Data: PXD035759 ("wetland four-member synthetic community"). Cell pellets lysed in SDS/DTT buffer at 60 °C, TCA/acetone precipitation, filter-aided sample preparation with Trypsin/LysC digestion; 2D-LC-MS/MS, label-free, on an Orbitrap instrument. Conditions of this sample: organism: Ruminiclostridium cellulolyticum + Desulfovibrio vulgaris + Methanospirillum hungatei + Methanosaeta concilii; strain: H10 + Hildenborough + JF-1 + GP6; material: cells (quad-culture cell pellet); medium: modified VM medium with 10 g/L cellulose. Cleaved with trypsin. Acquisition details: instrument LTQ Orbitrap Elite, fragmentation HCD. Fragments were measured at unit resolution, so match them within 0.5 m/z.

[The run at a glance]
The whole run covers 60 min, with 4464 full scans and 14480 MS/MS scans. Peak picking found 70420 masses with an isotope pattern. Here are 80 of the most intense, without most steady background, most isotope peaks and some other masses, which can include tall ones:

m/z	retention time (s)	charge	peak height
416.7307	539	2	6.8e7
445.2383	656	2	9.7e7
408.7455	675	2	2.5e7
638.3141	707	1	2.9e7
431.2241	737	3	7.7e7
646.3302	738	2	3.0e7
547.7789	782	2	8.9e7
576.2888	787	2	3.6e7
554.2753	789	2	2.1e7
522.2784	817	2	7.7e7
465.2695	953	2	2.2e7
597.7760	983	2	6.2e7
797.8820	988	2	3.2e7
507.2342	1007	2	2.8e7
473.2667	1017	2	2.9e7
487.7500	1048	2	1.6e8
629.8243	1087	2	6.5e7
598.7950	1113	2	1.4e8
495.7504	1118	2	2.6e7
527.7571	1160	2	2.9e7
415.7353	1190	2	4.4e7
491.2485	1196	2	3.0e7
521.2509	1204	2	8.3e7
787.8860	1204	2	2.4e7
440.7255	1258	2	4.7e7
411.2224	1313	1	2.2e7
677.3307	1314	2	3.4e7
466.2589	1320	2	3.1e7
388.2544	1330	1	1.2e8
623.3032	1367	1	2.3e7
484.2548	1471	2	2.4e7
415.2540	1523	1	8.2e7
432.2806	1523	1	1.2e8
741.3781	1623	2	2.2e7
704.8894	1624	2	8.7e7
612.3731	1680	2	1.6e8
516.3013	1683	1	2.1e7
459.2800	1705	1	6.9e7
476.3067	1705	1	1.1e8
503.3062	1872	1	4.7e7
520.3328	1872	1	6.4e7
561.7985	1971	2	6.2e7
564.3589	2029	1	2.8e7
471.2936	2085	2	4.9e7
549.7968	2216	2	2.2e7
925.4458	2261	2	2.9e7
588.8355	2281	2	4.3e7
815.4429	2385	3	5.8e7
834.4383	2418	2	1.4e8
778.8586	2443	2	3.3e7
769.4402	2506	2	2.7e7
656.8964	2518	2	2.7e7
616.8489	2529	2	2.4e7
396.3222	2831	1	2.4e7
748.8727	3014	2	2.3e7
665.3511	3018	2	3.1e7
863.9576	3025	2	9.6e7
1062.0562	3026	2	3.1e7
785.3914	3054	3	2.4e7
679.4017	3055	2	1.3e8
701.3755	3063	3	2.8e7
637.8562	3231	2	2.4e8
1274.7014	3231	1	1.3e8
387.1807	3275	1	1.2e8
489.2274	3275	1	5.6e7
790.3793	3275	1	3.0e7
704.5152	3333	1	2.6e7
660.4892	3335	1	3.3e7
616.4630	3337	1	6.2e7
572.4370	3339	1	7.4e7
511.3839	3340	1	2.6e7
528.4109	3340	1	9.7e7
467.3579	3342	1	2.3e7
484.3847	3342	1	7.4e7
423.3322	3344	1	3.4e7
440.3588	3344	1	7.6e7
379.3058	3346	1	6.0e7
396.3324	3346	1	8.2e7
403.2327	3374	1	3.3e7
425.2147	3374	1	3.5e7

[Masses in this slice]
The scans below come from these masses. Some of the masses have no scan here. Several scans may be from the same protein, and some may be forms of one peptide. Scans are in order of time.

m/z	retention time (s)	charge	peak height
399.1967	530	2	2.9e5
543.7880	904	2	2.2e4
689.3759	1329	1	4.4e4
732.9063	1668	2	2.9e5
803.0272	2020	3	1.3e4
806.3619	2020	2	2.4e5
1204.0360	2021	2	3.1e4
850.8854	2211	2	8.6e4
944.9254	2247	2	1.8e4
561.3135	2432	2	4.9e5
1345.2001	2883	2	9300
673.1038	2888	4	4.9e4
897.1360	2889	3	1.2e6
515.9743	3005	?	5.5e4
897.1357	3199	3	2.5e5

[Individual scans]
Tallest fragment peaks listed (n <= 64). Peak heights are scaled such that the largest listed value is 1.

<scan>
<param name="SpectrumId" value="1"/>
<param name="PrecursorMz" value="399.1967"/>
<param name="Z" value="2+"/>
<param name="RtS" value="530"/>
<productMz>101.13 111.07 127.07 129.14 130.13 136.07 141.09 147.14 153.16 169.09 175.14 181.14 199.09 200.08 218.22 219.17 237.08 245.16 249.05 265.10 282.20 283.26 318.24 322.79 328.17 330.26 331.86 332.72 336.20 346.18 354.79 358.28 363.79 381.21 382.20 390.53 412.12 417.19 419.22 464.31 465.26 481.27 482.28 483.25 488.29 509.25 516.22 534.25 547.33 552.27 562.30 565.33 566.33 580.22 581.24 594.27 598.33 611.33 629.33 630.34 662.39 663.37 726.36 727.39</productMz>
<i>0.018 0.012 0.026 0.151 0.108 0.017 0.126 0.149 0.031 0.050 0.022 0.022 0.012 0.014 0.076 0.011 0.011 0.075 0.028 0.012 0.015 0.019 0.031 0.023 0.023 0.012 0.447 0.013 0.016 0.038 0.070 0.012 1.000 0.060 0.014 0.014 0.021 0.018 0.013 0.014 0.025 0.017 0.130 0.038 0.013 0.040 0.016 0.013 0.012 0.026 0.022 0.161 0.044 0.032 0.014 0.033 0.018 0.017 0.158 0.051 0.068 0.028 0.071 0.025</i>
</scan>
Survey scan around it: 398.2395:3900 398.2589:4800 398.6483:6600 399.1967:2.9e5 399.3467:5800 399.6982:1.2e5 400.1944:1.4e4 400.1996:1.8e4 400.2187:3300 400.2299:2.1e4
Possible identities: {"APM[Oxidation]TYAK": 0.99}
Source protein: Kelch repeat protein (Ccel_0108, B8I4E2)
Assigned peaks:
  129.14 y1-H2O
  141.09 a2
  147.14 y1
  169.09 b2
  218.22 y2
  363.79 y6^2
  381.21 y3
  382.20 y3 M+1
  465.26 y4-NH3
  482.28 y4
  483.25 y4 M+1
  552.27 a5
  562.30 b5-H2O
  580.22 b5
  581.24 b5 M+1
  629.33 y5
  630.34 y5 M+1
  726.36 y6
  727.39 y6 M+1

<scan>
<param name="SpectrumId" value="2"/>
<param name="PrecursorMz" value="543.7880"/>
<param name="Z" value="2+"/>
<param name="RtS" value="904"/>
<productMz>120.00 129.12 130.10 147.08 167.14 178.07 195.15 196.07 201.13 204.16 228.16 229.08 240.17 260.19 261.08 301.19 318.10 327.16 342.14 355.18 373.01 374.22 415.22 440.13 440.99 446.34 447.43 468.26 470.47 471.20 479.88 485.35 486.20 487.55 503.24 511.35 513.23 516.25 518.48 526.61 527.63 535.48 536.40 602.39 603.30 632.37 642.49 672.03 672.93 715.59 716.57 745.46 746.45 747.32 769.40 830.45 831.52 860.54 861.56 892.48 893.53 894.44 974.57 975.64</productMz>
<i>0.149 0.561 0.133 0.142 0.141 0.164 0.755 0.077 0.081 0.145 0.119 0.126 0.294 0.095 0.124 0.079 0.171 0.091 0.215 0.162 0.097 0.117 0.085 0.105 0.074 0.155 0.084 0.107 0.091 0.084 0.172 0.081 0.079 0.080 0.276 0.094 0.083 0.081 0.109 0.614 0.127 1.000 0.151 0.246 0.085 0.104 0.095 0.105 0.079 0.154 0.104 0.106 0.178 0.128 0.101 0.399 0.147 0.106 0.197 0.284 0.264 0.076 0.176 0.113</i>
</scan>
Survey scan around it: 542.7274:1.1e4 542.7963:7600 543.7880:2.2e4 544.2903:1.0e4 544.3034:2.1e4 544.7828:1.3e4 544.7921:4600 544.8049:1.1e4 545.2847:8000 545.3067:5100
Possible identities: {"GHFGATVVNGK": 0.99}
Source protein: Kelch repeat protein (Ccel_0108, B8I4E2)
Assigned peaks:
  120.00 imm. F
  129.12 y1-H2O
  147.08 y1
  167.14 a2
  195.15 b2
  204.16 y2
  301.19 y3-NH3
  318.10 y3
  342.14 b3
  516.25 y5
  745.46 y8
  769.40 b8
  892.48 y9

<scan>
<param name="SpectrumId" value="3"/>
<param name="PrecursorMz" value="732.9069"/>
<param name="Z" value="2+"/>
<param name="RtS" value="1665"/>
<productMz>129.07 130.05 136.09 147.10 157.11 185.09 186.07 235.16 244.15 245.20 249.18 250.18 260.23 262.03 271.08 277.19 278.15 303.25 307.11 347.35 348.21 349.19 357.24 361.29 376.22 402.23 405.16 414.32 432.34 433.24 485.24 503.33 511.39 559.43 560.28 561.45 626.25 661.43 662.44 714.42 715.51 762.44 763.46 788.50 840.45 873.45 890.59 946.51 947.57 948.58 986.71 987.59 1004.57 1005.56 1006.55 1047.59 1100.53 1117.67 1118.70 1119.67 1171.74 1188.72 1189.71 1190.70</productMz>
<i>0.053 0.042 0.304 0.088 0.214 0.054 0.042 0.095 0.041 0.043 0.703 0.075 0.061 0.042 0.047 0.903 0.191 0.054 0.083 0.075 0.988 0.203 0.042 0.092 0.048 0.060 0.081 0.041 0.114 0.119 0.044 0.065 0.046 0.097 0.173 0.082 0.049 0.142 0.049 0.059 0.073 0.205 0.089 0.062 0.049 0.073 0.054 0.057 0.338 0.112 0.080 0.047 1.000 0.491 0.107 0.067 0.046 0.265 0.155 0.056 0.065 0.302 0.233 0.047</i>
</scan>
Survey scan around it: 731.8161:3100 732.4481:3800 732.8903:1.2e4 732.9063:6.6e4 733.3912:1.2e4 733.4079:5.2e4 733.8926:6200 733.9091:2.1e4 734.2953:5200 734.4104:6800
Possible identities: {"IYAIGGQTTGAATLK": 0.99}
Source protein: Kelch repeat protein (Ccel_0108, B8I4E2)
Assigned peaks:
  129.07 y1-H2O
  136.09 imm. Y
  147.10 y1
  249.18 a2
  260.23 y2
  277.19 b2
  348.21 b3
  361.29 y3
  414.32 y4-H2O
  432.34 y4
  433.24 a4
  503.33 y5
  559.43 y12^2
  560.28 y6
  561.45 y6 M+1
  661.43 y7
  662.44 y7 M+1
  762.44 y8
  763.46 y8 M+1
  873.45 y9-NH3
  890.59 y9
  947.57 y10
  948.58 y10 M+1
  1004.57 y11
  1005.56 y11 M+1
  1117.67 y12
  1118.70 y12 M+1
  1171.74 y13-NH3
  1188.72 y13
  1189.71 y13 M+1

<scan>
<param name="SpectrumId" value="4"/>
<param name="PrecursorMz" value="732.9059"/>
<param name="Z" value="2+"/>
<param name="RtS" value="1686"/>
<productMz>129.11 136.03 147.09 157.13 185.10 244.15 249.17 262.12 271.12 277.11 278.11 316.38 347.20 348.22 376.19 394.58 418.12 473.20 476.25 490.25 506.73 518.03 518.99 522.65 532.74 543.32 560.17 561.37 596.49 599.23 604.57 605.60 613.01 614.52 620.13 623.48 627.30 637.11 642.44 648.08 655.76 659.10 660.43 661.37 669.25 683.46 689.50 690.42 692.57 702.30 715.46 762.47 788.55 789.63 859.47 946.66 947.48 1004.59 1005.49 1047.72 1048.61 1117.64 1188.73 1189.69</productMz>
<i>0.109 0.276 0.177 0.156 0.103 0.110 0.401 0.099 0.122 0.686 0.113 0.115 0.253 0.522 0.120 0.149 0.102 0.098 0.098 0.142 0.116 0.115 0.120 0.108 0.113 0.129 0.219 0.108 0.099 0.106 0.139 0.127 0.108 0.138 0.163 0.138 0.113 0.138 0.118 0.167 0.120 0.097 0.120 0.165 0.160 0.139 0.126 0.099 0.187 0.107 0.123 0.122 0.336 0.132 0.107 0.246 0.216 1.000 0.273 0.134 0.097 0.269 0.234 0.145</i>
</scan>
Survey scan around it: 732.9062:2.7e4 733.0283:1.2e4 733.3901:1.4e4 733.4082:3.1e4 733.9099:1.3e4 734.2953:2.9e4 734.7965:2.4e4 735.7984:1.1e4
The same precursor as scan 3 and at about the same time. The peaks in common include that scan's b3, y1, y7, y8, y10, y11, y12 and y13.
Possible identities: {"IYAIGGQTTGAATLK": 0.99}
Source protein: Kelch repeat protein (Ccel_0108, B8I4E2)
Assigned peaks:
  129.11 y1-H2O
  136.03 imm. Y
  147.09 y1
  249.17 a2
  277.11 b2
  348.22 b3
  490.25 a5
  543.32 y6-NH3
  661.37 y7
  762.47 y8
  947.48 y10
  1004.59 y11
  1005.49 y11 M+1
  1117.64 y12
  1188.73 y13
  1189.69 y13 M+1

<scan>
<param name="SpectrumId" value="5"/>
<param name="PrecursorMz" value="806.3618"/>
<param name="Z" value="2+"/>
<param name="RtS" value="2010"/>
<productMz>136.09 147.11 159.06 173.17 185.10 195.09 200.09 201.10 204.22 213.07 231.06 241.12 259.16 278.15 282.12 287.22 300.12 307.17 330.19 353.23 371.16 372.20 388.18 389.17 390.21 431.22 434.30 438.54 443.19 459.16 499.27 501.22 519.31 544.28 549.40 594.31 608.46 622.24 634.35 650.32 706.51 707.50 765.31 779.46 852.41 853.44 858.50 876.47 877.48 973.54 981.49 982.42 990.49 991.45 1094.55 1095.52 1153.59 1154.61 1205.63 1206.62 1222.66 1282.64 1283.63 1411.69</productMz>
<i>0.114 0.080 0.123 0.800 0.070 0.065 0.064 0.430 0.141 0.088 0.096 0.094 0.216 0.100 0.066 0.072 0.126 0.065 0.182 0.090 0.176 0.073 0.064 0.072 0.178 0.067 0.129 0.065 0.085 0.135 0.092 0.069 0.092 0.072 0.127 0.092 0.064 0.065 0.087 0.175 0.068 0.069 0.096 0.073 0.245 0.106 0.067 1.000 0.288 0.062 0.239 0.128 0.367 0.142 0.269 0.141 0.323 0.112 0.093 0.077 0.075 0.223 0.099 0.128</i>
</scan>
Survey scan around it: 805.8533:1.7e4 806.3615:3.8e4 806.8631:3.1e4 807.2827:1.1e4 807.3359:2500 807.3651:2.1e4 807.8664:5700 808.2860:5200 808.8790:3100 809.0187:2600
Possible identities: {"SLEEYNPETDTWK": 0.99}
Source protein: Kelch repeat protein (Ccel_0108, B8I4E2)
Assigned peaks:
  136.09 imm. Y
  147.11 y1
  159.06 imm. W
  173.17 a2
  201.10 b2
  330.19 b3
  390.21 y6^2
  431.22 a4
  434.30 y3
  459.16 b4
  549.40 y4
  594.31 a5
  622.24 b5
  650.32 y5
  706.51 y11^2
  779.46 y6
  858.50 y7-H2O
  876.47 y7
  877.48 y7 M+1
  973.54 y8-NH3
  990.49 y8
  991.45 y8 M+1
  1153.59 y9
  1154.61 y9 M+1
  1282.64 y10
  1283.63 y10 M+1
  1411.69 y11

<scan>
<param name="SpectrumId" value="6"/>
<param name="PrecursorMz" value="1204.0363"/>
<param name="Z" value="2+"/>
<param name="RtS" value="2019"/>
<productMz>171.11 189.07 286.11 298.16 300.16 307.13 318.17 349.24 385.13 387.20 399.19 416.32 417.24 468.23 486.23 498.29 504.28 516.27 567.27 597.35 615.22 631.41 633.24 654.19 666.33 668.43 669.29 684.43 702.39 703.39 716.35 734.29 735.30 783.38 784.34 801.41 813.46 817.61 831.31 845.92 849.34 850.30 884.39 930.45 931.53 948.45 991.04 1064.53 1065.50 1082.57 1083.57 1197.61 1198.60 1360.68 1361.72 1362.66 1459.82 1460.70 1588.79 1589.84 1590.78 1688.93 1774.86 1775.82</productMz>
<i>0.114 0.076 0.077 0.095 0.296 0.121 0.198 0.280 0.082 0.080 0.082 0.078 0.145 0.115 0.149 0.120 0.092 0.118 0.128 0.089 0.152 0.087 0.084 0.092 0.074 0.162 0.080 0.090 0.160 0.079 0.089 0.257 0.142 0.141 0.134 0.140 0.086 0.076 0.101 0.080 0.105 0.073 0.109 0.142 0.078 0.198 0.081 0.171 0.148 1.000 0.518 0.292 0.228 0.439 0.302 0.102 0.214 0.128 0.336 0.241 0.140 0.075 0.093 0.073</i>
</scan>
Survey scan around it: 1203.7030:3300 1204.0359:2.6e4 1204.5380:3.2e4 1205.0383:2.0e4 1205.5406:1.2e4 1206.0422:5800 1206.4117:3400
Possible identities: {"STEVSESVEVYDPTTDTW[Dioxidation]TTK": 0.90}
Source protein: Kelch repeat protein (Ccel_0108, B8I4E2)
Assigned peaks:
  171.11 b2-H2O
  189.07 b2
  300.16 b3-H2O
  318.17 b3
  349.24 y3
  399.19 b4-H2O
  417.24 b4
  486.23 b5-H2O
  504.28 b5
  567.27 y4
  615.22 b6-H2O
  633.24 b6
  668.43 y5
  669.29 y5 M+1
  702.39 b7-H2O
  783.38 y6
  801.41 b8-H2O
  884.39 y7
  930.45 b9-H2O
  931.53 b9-H2O M+1
  948.45 b9
  1064.53 y9-H2O
  1082.57 y9
  1083.57 y9 M+1
  1197.61 y10
  1198.60 y10 M+1
  1360.68 y11
  1361.72 y11 M+1
  1459.82 y12
  1460.70 y12 M+1
  1588.79 y13
  1589.84 y13 M+1
  1774.86 y15
  1775.82 y15 M+1

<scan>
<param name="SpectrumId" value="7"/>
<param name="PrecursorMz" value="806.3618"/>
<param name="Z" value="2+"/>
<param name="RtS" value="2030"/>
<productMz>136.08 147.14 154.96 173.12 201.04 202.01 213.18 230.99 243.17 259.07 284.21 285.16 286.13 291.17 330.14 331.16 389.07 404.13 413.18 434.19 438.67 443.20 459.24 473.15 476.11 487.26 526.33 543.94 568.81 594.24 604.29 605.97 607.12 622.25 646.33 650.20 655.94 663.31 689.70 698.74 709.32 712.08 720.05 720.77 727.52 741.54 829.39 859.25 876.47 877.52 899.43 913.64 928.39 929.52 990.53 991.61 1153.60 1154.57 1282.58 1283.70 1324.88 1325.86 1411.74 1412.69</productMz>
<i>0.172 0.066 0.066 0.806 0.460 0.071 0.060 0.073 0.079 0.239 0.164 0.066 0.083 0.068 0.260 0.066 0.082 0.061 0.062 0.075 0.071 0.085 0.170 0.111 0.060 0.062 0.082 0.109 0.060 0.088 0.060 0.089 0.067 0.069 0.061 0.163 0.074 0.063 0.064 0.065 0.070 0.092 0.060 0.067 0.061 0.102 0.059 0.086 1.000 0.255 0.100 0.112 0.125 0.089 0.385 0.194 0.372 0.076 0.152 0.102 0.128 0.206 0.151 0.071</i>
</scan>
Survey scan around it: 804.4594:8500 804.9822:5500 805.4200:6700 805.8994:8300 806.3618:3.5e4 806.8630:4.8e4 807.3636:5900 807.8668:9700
Same precursor as scan 5 and at about the same time. Shared peaks include that scan's y1, y3, y5, y7, y8, y9, y10 and y11.
Possible identities: {"SLEEYNPETDTWK": 0.99}
Source protein: Kelch repeat protein (Ccel_0108, B8I4E2)
Assigned peaks:
  136.08 imm. Y
  147.14 y1
  173.12 a2
  201.04 b2
  330.14 b3
  434.19 y3
  438.67 y7^2
  459.24 b4
  594.24 a5
  604.29 b5-H2O
  622.25 b5
  650.20 y5
  876.47 y7
  877.52 y7 M+1
  990.53 y8
  991.61 y8 M+1
  1153.60 y9
  1154.57 y9 M+1
  1282.58 y10
  1283.70 y10 M+1
  1411.74 y11
  1412.69 y11 M+1

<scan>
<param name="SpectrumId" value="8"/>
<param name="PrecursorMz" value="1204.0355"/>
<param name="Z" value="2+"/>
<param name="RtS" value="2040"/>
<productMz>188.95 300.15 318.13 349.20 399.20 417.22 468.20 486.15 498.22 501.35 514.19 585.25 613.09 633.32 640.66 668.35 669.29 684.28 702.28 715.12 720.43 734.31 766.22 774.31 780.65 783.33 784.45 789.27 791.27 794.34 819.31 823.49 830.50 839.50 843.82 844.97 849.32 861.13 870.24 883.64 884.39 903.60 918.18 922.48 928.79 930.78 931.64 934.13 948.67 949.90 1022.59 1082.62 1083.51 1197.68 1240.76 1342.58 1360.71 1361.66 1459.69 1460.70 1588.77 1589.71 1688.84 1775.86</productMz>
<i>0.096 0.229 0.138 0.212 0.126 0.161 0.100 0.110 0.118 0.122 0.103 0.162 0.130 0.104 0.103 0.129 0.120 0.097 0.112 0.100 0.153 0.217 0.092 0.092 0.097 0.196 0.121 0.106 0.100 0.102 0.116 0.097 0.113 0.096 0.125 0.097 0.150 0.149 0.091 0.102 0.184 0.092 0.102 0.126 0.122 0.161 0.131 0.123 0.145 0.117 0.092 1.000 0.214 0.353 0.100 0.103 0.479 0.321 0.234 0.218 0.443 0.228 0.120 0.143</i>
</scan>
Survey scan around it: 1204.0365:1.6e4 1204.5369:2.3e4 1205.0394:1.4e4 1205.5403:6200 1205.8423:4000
The same precursor as scan 6 and at about the same time. The peaks in common include that scan's y5, y6, y7, y9, y10, y11, y12 and y13.
Possible identities: {"STEVSESVEVYDPTTDTW[Dioxidation]TTK": 0.85}
Source protein: Kelch repeat protein (Ccel_0108, B8I4E2)
Assigned peaks:
  188.95 b2
  300.15 b3-H2O
  318.13 b3
  349.20 y3
  399.20 b4-H2O
  417.22 b4
  486.15 b5-H2O
  633.32 b6
  668.35 y5
  702.28 b7-H2O
  720.43 b7
  783.33 y6
  784.45 y6 M+1
  819.31 b8
  884.39 y7
  948.67 b9
  1082.62 y9
  1083.51 y9 M+1
  1197.68 y10
  1342.58 y11-H2O
  1360.71 y11
  1361.66 y11 M+1
  1459.69 y12
  1460.70 y12 M+1
  1588.77 y13
  1589.71 y13 M+1

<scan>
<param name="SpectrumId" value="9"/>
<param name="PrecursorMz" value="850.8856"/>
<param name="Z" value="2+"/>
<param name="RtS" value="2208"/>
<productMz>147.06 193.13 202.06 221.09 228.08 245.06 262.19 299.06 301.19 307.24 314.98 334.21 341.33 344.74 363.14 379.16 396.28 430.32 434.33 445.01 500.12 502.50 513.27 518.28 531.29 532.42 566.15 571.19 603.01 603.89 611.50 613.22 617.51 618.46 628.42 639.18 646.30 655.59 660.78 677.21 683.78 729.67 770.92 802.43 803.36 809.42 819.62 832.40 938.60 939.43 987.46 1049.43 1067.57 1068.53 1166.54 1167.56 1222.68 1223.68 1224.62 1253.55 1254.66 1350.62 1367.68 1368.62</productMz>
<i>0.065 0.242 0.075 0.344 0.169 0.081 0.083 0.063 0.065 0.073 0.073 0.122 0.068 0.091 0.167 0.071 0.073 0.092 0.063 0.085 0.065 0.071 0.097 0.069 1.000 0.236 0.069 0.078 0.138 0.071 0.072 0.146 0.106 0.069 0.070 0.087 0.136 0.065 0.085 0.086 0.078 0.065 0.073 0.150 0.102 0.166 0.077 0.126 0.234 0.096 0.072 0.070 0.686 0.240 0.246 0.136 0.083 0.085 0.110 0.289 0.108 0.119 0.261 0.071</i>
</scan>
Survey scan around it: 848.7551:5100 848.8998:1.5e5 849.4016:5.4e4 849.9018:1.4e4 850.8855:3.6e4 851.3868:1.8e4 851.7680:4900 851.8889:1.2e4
Possible identities: {"GYLNSVEEYDPATDK": 0.99}
Source protein: Kelch repeat protein (Ccel_0108, B8I4E2)
Assigned peaks:
  147.06 y1
  193.13 a2
  221.09 b2
  245.06 y2-NH3
  262.19 y2
  334.21 b3
  363.14 y3
  396.28 y7-H2O^2
  430.32 b4-H2O
  434.33 y4
  513.27 y5-H2O
  518.28 b5-NH3
  531.29 y5
  532.42 y5 M+1
  628.42 y6-H2O
  646.30 y6
  809.42 y7
  938.60 y8
  939.43 y8 M+1
  1049.43 y9-H2O
  1067.57 y9
  1068.53 y9 M+1
  1166.54 y10
  1167.56 y10 M+1
  1253.55 y11
  1254.66 y11 M+1
  1350.62 y12-NH3
  1367.68 y12
  1368.62 y12 M+1

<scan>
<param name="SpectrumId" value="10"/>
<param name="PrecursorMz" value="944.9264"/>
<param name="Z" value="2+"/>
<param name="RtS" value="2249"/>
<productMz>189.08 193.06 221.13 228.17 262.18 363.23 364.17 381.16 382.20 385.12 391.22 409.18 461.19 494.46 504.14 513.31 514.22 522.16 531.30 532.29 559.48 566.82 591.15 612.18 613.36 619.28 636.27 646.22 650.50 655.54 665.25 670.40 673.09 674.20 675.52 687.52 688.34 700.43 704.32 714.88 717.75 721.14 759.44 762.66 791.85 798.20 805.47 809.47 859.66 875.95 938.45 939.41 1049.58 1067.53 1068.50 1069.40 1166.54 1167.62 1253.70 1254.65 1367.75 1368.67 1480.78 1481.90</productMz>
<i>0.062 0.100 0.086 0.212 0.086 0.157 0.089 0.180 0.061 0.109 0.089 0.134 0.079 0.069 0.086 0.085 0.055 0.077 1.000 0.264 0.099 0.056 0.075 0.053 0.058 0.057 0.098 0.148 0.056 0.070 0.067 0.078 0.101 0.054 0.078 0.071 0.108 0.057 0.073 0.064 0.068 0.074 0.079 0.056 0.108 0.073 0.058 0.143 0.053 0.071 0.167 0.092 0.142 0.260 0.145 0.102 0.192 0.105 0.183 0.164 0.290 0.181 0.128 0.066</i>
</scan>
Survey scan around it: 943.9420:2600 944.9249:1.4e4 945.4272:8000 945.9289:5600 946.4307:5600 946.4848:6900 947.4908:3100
Compared with scan 9, this peptide measures about 188.08 Da heavier. Shared peaks include scan 9's y5, y6, y7, y8, y9, y10, y11 and y12. Moved by the same mass: that scan's b2 to 409.18 (b4 here), b3 to 522.16 (b5 here).
Possible identities: {"STGYLNSVEEYDPATDK": 0.99}
Source protein: Kelch repeat protein (Ccel_0108, B8I4E2)
Assigned peaks:
  189.08 b2
  228.17 b3-H2O
  262.18 y2
  363.23 y3
  381.16 a4
  391.22 b4-H2O
  409.18 b4
  504.14 b5-H2O
  513.31 y5-H2O
  522.16 b5
  531.30 y5
  532.29 y5 M+1
  619.28 b6-NH3
  636.27 b6
  646.22 y6
  675.52 y12-H2O^2
  805.47 b8-NH3
  809.47 y7
  938.45 y8
  939.41 y8 M+1
  1049.58 y9-H2O
  1067.53 y9
  1068.50 y9 M+1
  1166.54 y10
  1167.62 y10 M+1
  1253.70 y11
  1254.65 y11 M+1
  1367.75 y12
  1368.67 y12 M+1
  1480.78 y13
  1481.90 y13 M+1

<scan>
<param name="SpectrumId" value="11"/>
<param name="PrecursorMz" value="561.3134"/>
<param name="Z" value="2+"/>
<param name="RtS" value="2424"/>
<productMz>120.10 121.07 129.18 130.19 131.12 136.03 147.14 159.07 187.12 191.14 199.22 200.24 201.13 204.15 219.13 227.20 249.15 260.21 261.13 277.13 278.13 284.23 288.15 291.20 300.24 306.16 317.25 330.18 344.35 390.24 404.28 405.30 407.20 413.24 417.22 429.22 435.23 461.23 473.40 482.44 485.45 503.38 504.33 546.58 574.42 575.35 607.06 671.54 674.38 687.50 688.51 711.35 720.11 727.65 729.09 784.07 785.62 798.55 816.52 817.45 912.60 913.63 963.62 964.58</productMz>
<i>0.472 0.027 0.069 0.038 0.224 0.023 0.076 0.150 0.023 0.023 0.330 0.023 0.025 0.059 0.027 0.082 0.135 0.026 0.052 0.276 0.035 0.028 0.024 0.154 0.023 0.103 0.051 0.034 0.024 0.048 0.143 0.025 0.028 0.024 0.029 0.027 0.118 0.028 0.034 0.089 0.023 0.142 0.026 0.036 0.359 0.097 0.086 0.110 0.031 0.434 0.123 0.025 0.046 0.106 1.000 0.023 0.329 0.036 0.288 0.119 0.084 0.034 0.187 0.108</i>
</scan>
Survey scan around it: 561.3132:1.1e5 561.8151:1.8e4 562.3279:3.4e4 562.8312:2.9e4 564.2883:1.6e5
Possible identities: {"SAFEIAVLSGK": 0.99}
Source protein: Kelch repeat protein (Ccel_0108, B8I4E2)
Assigned peaks:
  120.10 imm. F
  129.18 y1-H2O
  131.12 a2
  147.14 y1
  159.07 b2
  187.12 y2-NH3
  204.15 y2
  288.15 b3-H2O
  291.20 y3
  306.16 b3
  344.35 y7^2
  404.28 y4
  405.30 y4 M+1
  407.20 a4
  417.22 b4-H2O
  435.23 b4
  482.44 y9^2
  503.38 y5
  504.33 y5 M+1
  574.42 y6
  575.35 y6 M+1
  687.50 y7
  688.51 y7 M+1
  798.55 y8-H2O
  816.52 y8
  817.45 y8 M+1
  963.62 y9
  964.58 y9 M+1

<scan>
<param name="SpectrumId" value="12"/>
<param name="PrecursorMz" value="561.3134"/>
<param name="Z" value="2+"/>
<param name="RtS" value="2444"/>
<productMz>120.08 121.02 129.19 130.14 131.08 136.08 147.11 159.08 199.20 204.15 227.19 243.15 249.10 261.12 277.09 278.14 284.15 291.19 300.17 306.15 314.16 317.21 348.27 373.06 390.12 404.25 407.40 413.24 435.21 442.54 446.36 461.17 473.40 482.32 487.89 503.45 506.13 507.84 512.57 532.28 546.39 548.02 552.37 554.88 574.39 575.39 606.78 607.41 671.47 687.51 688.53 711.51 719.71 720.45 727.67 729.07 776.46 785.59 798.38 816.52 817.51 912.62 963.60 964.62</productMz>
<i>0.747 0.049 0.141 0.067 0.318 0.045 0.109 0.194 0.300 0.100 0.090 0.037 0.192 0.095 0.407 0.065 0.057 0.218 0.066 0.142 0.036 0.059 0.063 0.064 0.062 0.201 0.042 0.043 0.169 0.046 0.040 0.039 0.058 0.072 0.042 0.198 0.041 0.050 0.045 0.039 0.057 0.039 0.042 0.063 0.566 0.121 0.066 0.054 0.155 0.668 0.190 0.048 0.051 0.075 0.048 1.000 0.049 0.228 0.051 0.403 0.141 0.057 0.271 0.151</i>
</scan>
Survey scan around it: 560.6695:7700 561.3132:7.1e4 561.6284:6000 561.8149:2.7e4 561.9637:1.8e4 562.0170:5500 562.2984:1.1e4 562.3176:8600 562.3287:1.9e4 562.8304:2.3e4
Same precursor as scan 11 and at about the same time. Shared peaks include scan 11's y3, y4, y5, y6, y7, y8, y9 and y9^2.
Possible identities: {"SAFEIAVLSGK": 0.99}
Source protein: Kelch repeat protein (Ccel_0108, B8I4E2)
Assigned peaks:
  120.08 imm. F
  129.19 y1-H2O
  131.08 a2
  147.11 y1
  159.08 b2
  204.15 y2
  291.19 y3
  306.15 b3
  404.25 y4
  435.21 b4
  482.32 y9^2
  503.45 y5
  552.37 p-H2O^2
  574.39 y6
  575.39 y6 M+1
  687.51 y7
  688.53 y7 M+1
  816.52 y8
  817.51 y8 M+1
  963.60 y9
  964.62 y9 M+1

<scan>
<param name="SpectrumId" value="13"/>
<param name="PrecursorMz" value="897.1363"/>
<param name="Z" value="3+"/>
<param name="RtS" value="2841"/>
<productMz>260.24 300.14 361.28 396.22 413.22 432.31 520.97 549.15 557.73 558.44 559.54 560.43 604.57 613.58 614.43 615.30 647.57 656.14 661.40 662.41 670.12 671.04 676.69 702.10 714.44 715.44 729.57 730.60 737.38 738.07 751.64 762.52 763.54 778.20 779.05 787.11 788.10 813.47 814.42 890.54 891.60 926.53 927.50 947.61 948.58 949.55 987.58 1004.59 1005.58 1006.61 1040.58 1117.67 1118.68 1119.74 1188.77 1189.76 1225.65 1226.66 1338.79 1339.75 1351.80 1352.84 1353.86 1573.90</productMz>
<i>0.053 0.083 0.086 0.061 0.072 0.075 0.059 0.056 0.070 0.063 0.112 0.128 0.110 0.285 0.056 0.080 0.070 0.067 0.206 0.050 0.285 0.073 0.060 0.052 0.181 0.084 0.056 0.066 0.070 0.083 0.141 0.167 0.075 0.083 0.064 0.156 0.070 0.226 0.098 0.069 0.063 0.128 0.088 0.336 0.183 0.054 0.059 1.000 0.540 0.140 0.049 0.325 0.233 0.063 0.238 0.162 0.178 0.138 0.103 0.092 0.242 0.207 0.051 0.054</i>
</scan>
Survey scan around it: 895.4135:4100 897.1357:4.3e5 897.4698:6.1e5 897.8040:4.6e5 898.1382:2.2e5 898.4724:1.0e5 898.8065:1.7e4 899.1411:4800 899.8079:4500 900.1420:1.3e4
Compared with scan 3, the neutral mass is about 1224.59 Da heavier. Shared peaks include that scan's y7, y8, y9, y10, y11, y12, y12^2 and y13.
Possible identities: {"YNHEAVVLNGQIYAIGGQTTGAATLK": 0.99}
Source protein: Kelch repeat protein (Ccel_0108, B8I4E2)
Assigned peaks:
  260.24 y2
  361.28 y3
  432.31 y4
  520.97 b9^2
  559.54 y12^2
  560.43 y6
  613.58 b11^2
  615.30 b5
  661.40 y7
  662.41 y7 M+1
  670.12 b12^2
  676.69 y14^2
  714.44 b6
  715.44 b6 M+1
  751.64 b13^2
  762.52 y8
  763.54 y8 M+1
  778.20 b14-H2O^2
  787.11 b14^2
  813.47 b7
  814.42 b7 M+1
  890.54 y9
  926.53 b8
  927.50 b8 M+1
  947.61 y10
  948.58 y10 M+1
  987.58 y11-NH3
  1004.59 y11
  1005.58 y11 M+1
  1040.58 b9
  1117.67 y12
  1118.68 y12 M+1
  1188.77 y13
  1189.76 y13 M+1
  1225.65 b11
  1226.66 b11 M+1
  1338.79 b12
  1339.75 b12 M+1
  1351.80 y14
  1352.84 y14 M+1

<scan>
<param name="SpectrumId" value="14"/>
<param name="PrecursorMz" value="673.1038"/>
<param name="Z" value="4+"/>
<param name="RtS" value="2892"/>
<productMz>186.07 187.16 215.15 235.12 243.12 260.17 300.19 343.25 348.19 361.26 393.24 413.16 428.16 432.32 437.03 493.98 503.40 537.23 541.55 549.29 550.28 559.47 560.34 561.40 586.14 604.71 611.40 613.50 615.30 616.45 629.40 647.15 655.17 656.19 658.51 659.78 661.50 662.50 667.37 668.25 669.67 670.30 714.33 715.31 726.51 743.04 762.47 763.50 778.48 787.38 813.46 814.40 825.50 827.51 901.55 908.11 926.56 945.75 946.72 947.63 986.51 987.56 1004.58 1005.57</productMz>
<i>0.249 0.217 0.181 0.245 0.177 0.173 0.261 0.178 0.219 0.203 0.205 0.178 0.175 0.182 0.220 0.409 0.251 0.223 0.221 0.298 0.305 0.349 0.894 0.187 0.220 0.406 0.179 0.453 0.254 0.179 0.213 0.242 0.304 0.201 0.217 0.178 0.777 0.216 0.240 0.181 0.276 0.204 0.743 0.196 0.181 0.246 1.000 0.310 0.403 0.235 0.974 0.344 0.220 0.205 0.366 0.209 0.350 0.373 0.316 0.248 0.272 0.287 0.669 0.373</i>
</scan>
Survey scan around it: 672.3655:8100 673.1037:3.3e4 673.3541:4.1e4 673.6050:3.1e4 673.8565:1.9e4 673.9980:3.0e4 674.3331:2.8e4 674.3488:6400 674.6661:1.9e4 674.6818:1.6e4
The same neutral mass as scan 13, in a different charge state. The peaks in common include that scan's b11^2, y3, y4, y6, y7, y8, y11 and y12^2.
Possible identities: {"YNHEAVVLNGQIYAIGGQTTGAATLK": 0.99}
Source protein: Kelch repeat protein (Ccel_0108, B8I4E2)
Assigned peaks:
  260.17 y2 or b2-H2O
  343.25 y3-H2O
  361.26 y3
  432.32 y4
  503.40 y5
  549.29 b10^2
  559.47 y12^2
  560.34 y6
  561.40 y6 M+1
  613.50 b11^2
  615.30 b5
  661.50 y7
  662.50 y7 M+1
  714.33 b6
  715.31 b6 M+1
  762.47 y8
  763.50 y8 M+1
  813.46 b7
  814.40 b7 M+1
  825.50 y17^2
  926.56 b8
  987.56 y11-NH3
  1004.58 y11
  1005.57 y11 M+1

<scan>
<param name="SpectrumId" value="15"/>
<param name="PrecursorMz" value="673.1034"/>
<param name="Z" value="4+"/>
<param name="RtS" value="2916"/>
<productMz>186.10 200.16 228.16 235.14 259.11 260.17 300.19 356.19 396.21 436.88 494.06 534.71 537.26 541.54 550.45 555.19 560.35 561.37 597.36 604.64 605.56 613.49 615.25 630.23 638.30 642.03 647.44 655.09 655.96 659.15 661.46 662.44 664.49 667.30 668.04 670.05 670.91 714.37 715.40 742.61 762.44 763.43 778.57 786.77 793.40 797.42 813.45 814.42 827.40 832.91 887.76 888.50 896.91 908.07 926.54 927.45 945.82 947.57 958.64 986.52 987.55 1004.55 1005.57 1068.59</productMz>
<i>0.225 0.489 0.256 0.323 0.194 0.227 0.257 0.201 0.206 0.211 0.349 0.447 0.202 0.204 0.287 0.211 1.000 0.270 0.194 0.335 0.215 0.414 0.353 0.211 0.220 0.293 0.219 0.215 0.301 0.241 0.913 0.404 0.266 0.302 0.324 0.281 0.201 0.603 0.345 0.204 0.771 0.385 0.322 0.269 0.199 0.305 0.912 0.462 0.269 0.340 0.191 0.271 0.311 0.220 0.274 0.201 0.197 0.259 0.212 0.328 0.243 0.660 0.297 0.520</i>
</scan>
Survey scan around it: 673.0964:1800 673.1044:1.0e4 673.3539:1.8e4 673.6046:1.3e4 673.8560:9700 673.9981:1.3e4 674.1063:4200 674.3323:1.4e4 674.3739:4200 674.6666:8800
The same precursor as scan 14 and at about the same time. The peaks in common include that scan's b6, b7, b8, b11^2, y6, y7, y8 and y11.
Possible identities: {"YNHEAVVLNGQIYAIGGQTTGAATLK": 0.99}
Source protein: Kelch repeat protein (Ccel_0108, B8I4E2)
Assigned peaks:
  260.17 y2
  560.35 y6
  561.37 y6 M+1
  613.49 b11^2
  615.25 b5
  661.46 y7
  662.44 y7 M+1
  670.05 b12^2
  714.37 b6
  715.40 b6 M+1
  742.61 b13-H2O^2
  762.44 y8
  763.43 y8 M+1
  786.77 b14^2
  797.42 y16^2
  813.45 b7
  814.42 b7 M+1
  926.54 b8
  927.45 b8 M+1
  947.57 y10
  1004.55 y11
  1005.57 y11 M+1

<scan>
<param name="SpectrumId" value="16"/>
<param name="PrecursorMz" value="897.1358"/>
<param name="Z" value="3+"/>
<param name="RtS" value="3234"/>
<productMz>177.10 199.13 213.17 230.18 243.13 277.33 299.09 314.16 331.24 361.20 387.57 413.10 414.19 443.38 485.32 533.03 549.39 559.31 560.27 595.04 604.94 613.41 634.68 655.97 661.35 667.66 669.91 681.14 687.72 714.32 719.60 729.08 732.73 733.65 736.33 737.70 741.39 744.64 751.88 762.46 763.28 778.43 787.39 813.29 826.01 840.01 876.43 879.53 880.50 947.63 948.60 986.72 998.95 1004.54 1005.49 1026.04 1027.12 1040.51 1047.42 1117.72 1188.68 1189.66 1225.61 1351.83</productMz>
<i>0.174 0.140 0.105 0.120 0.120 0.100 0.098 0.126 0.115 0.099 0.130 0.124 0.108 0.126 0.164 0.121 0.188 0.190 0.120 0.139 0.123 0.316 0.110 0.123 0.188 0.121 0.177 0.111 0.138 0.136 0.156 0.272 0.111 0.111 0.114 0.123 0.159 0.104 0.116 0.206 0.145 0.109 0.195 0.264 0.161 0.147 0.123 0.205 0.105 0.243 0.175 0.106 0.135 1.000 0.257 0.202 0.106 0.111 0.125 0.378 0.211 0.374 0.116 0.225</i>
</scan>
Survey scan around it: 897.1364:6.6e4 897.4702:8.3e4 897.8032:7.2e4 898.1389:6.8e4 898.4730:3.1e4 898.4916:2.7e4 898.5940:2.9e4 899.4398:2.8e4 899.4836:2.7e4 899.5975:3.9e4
The same neutral mass as scan 14, at another charge, but 6 min later. Shared peaks include that scan's b7, b10^2, b11^2, y3, y7, y8, y11 and y12^2.
Possible identities: {"YNHEAVVLNGQIYAIGGQTTGAATLK": 0.99}
Source protein: Kelch repeat protein (Ccel_0108, B8I4E2)
Assigned peaks:
  331.24 y7^2
  361.20 y3
  485.32 y5-H2O
  549.39 b10^2
  559.31 y12^2
  595.04 y13^2
  613.41 b11^2
  661.35 y7
  669.91 b12^2
  714.32 b6
  762.46 y8
  787.39 b14^2
  813.29 b7
  947.63 y10
  948.60 y10 M+1
  1004.54 y11
  1005.49 y11 M+1
  1040.51 b9
  1117.72 y12
  1188.68 y13
  1225.61 b11
  1351.83 y14

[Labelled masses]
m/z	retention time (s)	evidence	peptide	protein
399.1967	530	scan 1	APM[Oxidation]TYAK	Kelch repeat protein (B8I4E2)
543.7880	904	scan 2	GHFGATVVNGK	Kelch repeat protein (B8I4E2)
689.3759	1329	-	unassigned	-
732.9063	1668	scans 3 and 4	IYAIGGQTTGAATLK	Kelch repeat protein (B8I4E2)
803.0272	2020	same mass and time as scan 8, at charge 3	STEVSESVEVYDPTTDTW[Dioxidation]TTK	Kelch repeat protein (B8I4E2)
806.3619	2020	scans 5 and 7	SLEEYNPETDTWK	Kelch repeat protein (B8I4E2)
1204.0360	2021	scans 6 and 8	STEVSESVEVYDPTTDTW[Dioxidation]TTK	Kelch repeat protein (B8I4E2)
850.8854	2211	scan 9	GYLNSVEEYDPATDK	Kelch repeat protein (B8I4E2)
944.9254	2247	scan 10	STGYLNSVEEYDPATDK	Kelch repeat protein (B8I4E2)
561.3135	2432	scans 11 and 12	SAFEIAVLSGK	Kelch repeat protein (B8I4E2)
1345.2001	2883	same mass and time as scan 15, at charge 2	YNHEAVVLNGQIYAIGGQTTGAATLK	Kelch repeat protein (B8I4E2)
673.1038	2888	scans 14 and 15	YNHEAVVLNGQIYAIGGQTTGAATLK	Kelch repeat protein (B8I4E2)
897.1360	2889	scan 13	YNHEAVVLNGQIYAIGGQTTGAATLK	Kelch repeat protein (B8I4E2)
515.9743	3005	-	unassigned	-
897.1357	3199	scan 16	YNHEAVVLNGQIYAIGGQTTGAATLK	Kelch repeat protein (B8I4E2)

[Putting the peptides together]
- Scans 1, 2, 3, 4, 5, 6, 7, 8, 9, 10, 11, 12, 13, 14, 15 and 16: 9 peptides of Kelch repeat protein (Ccel_0108, B8I4E2). These scans cover residues 45-70, 86-92, 119-131, 141-151, 203-219, 231-241 and 252-272 of its 445 residues.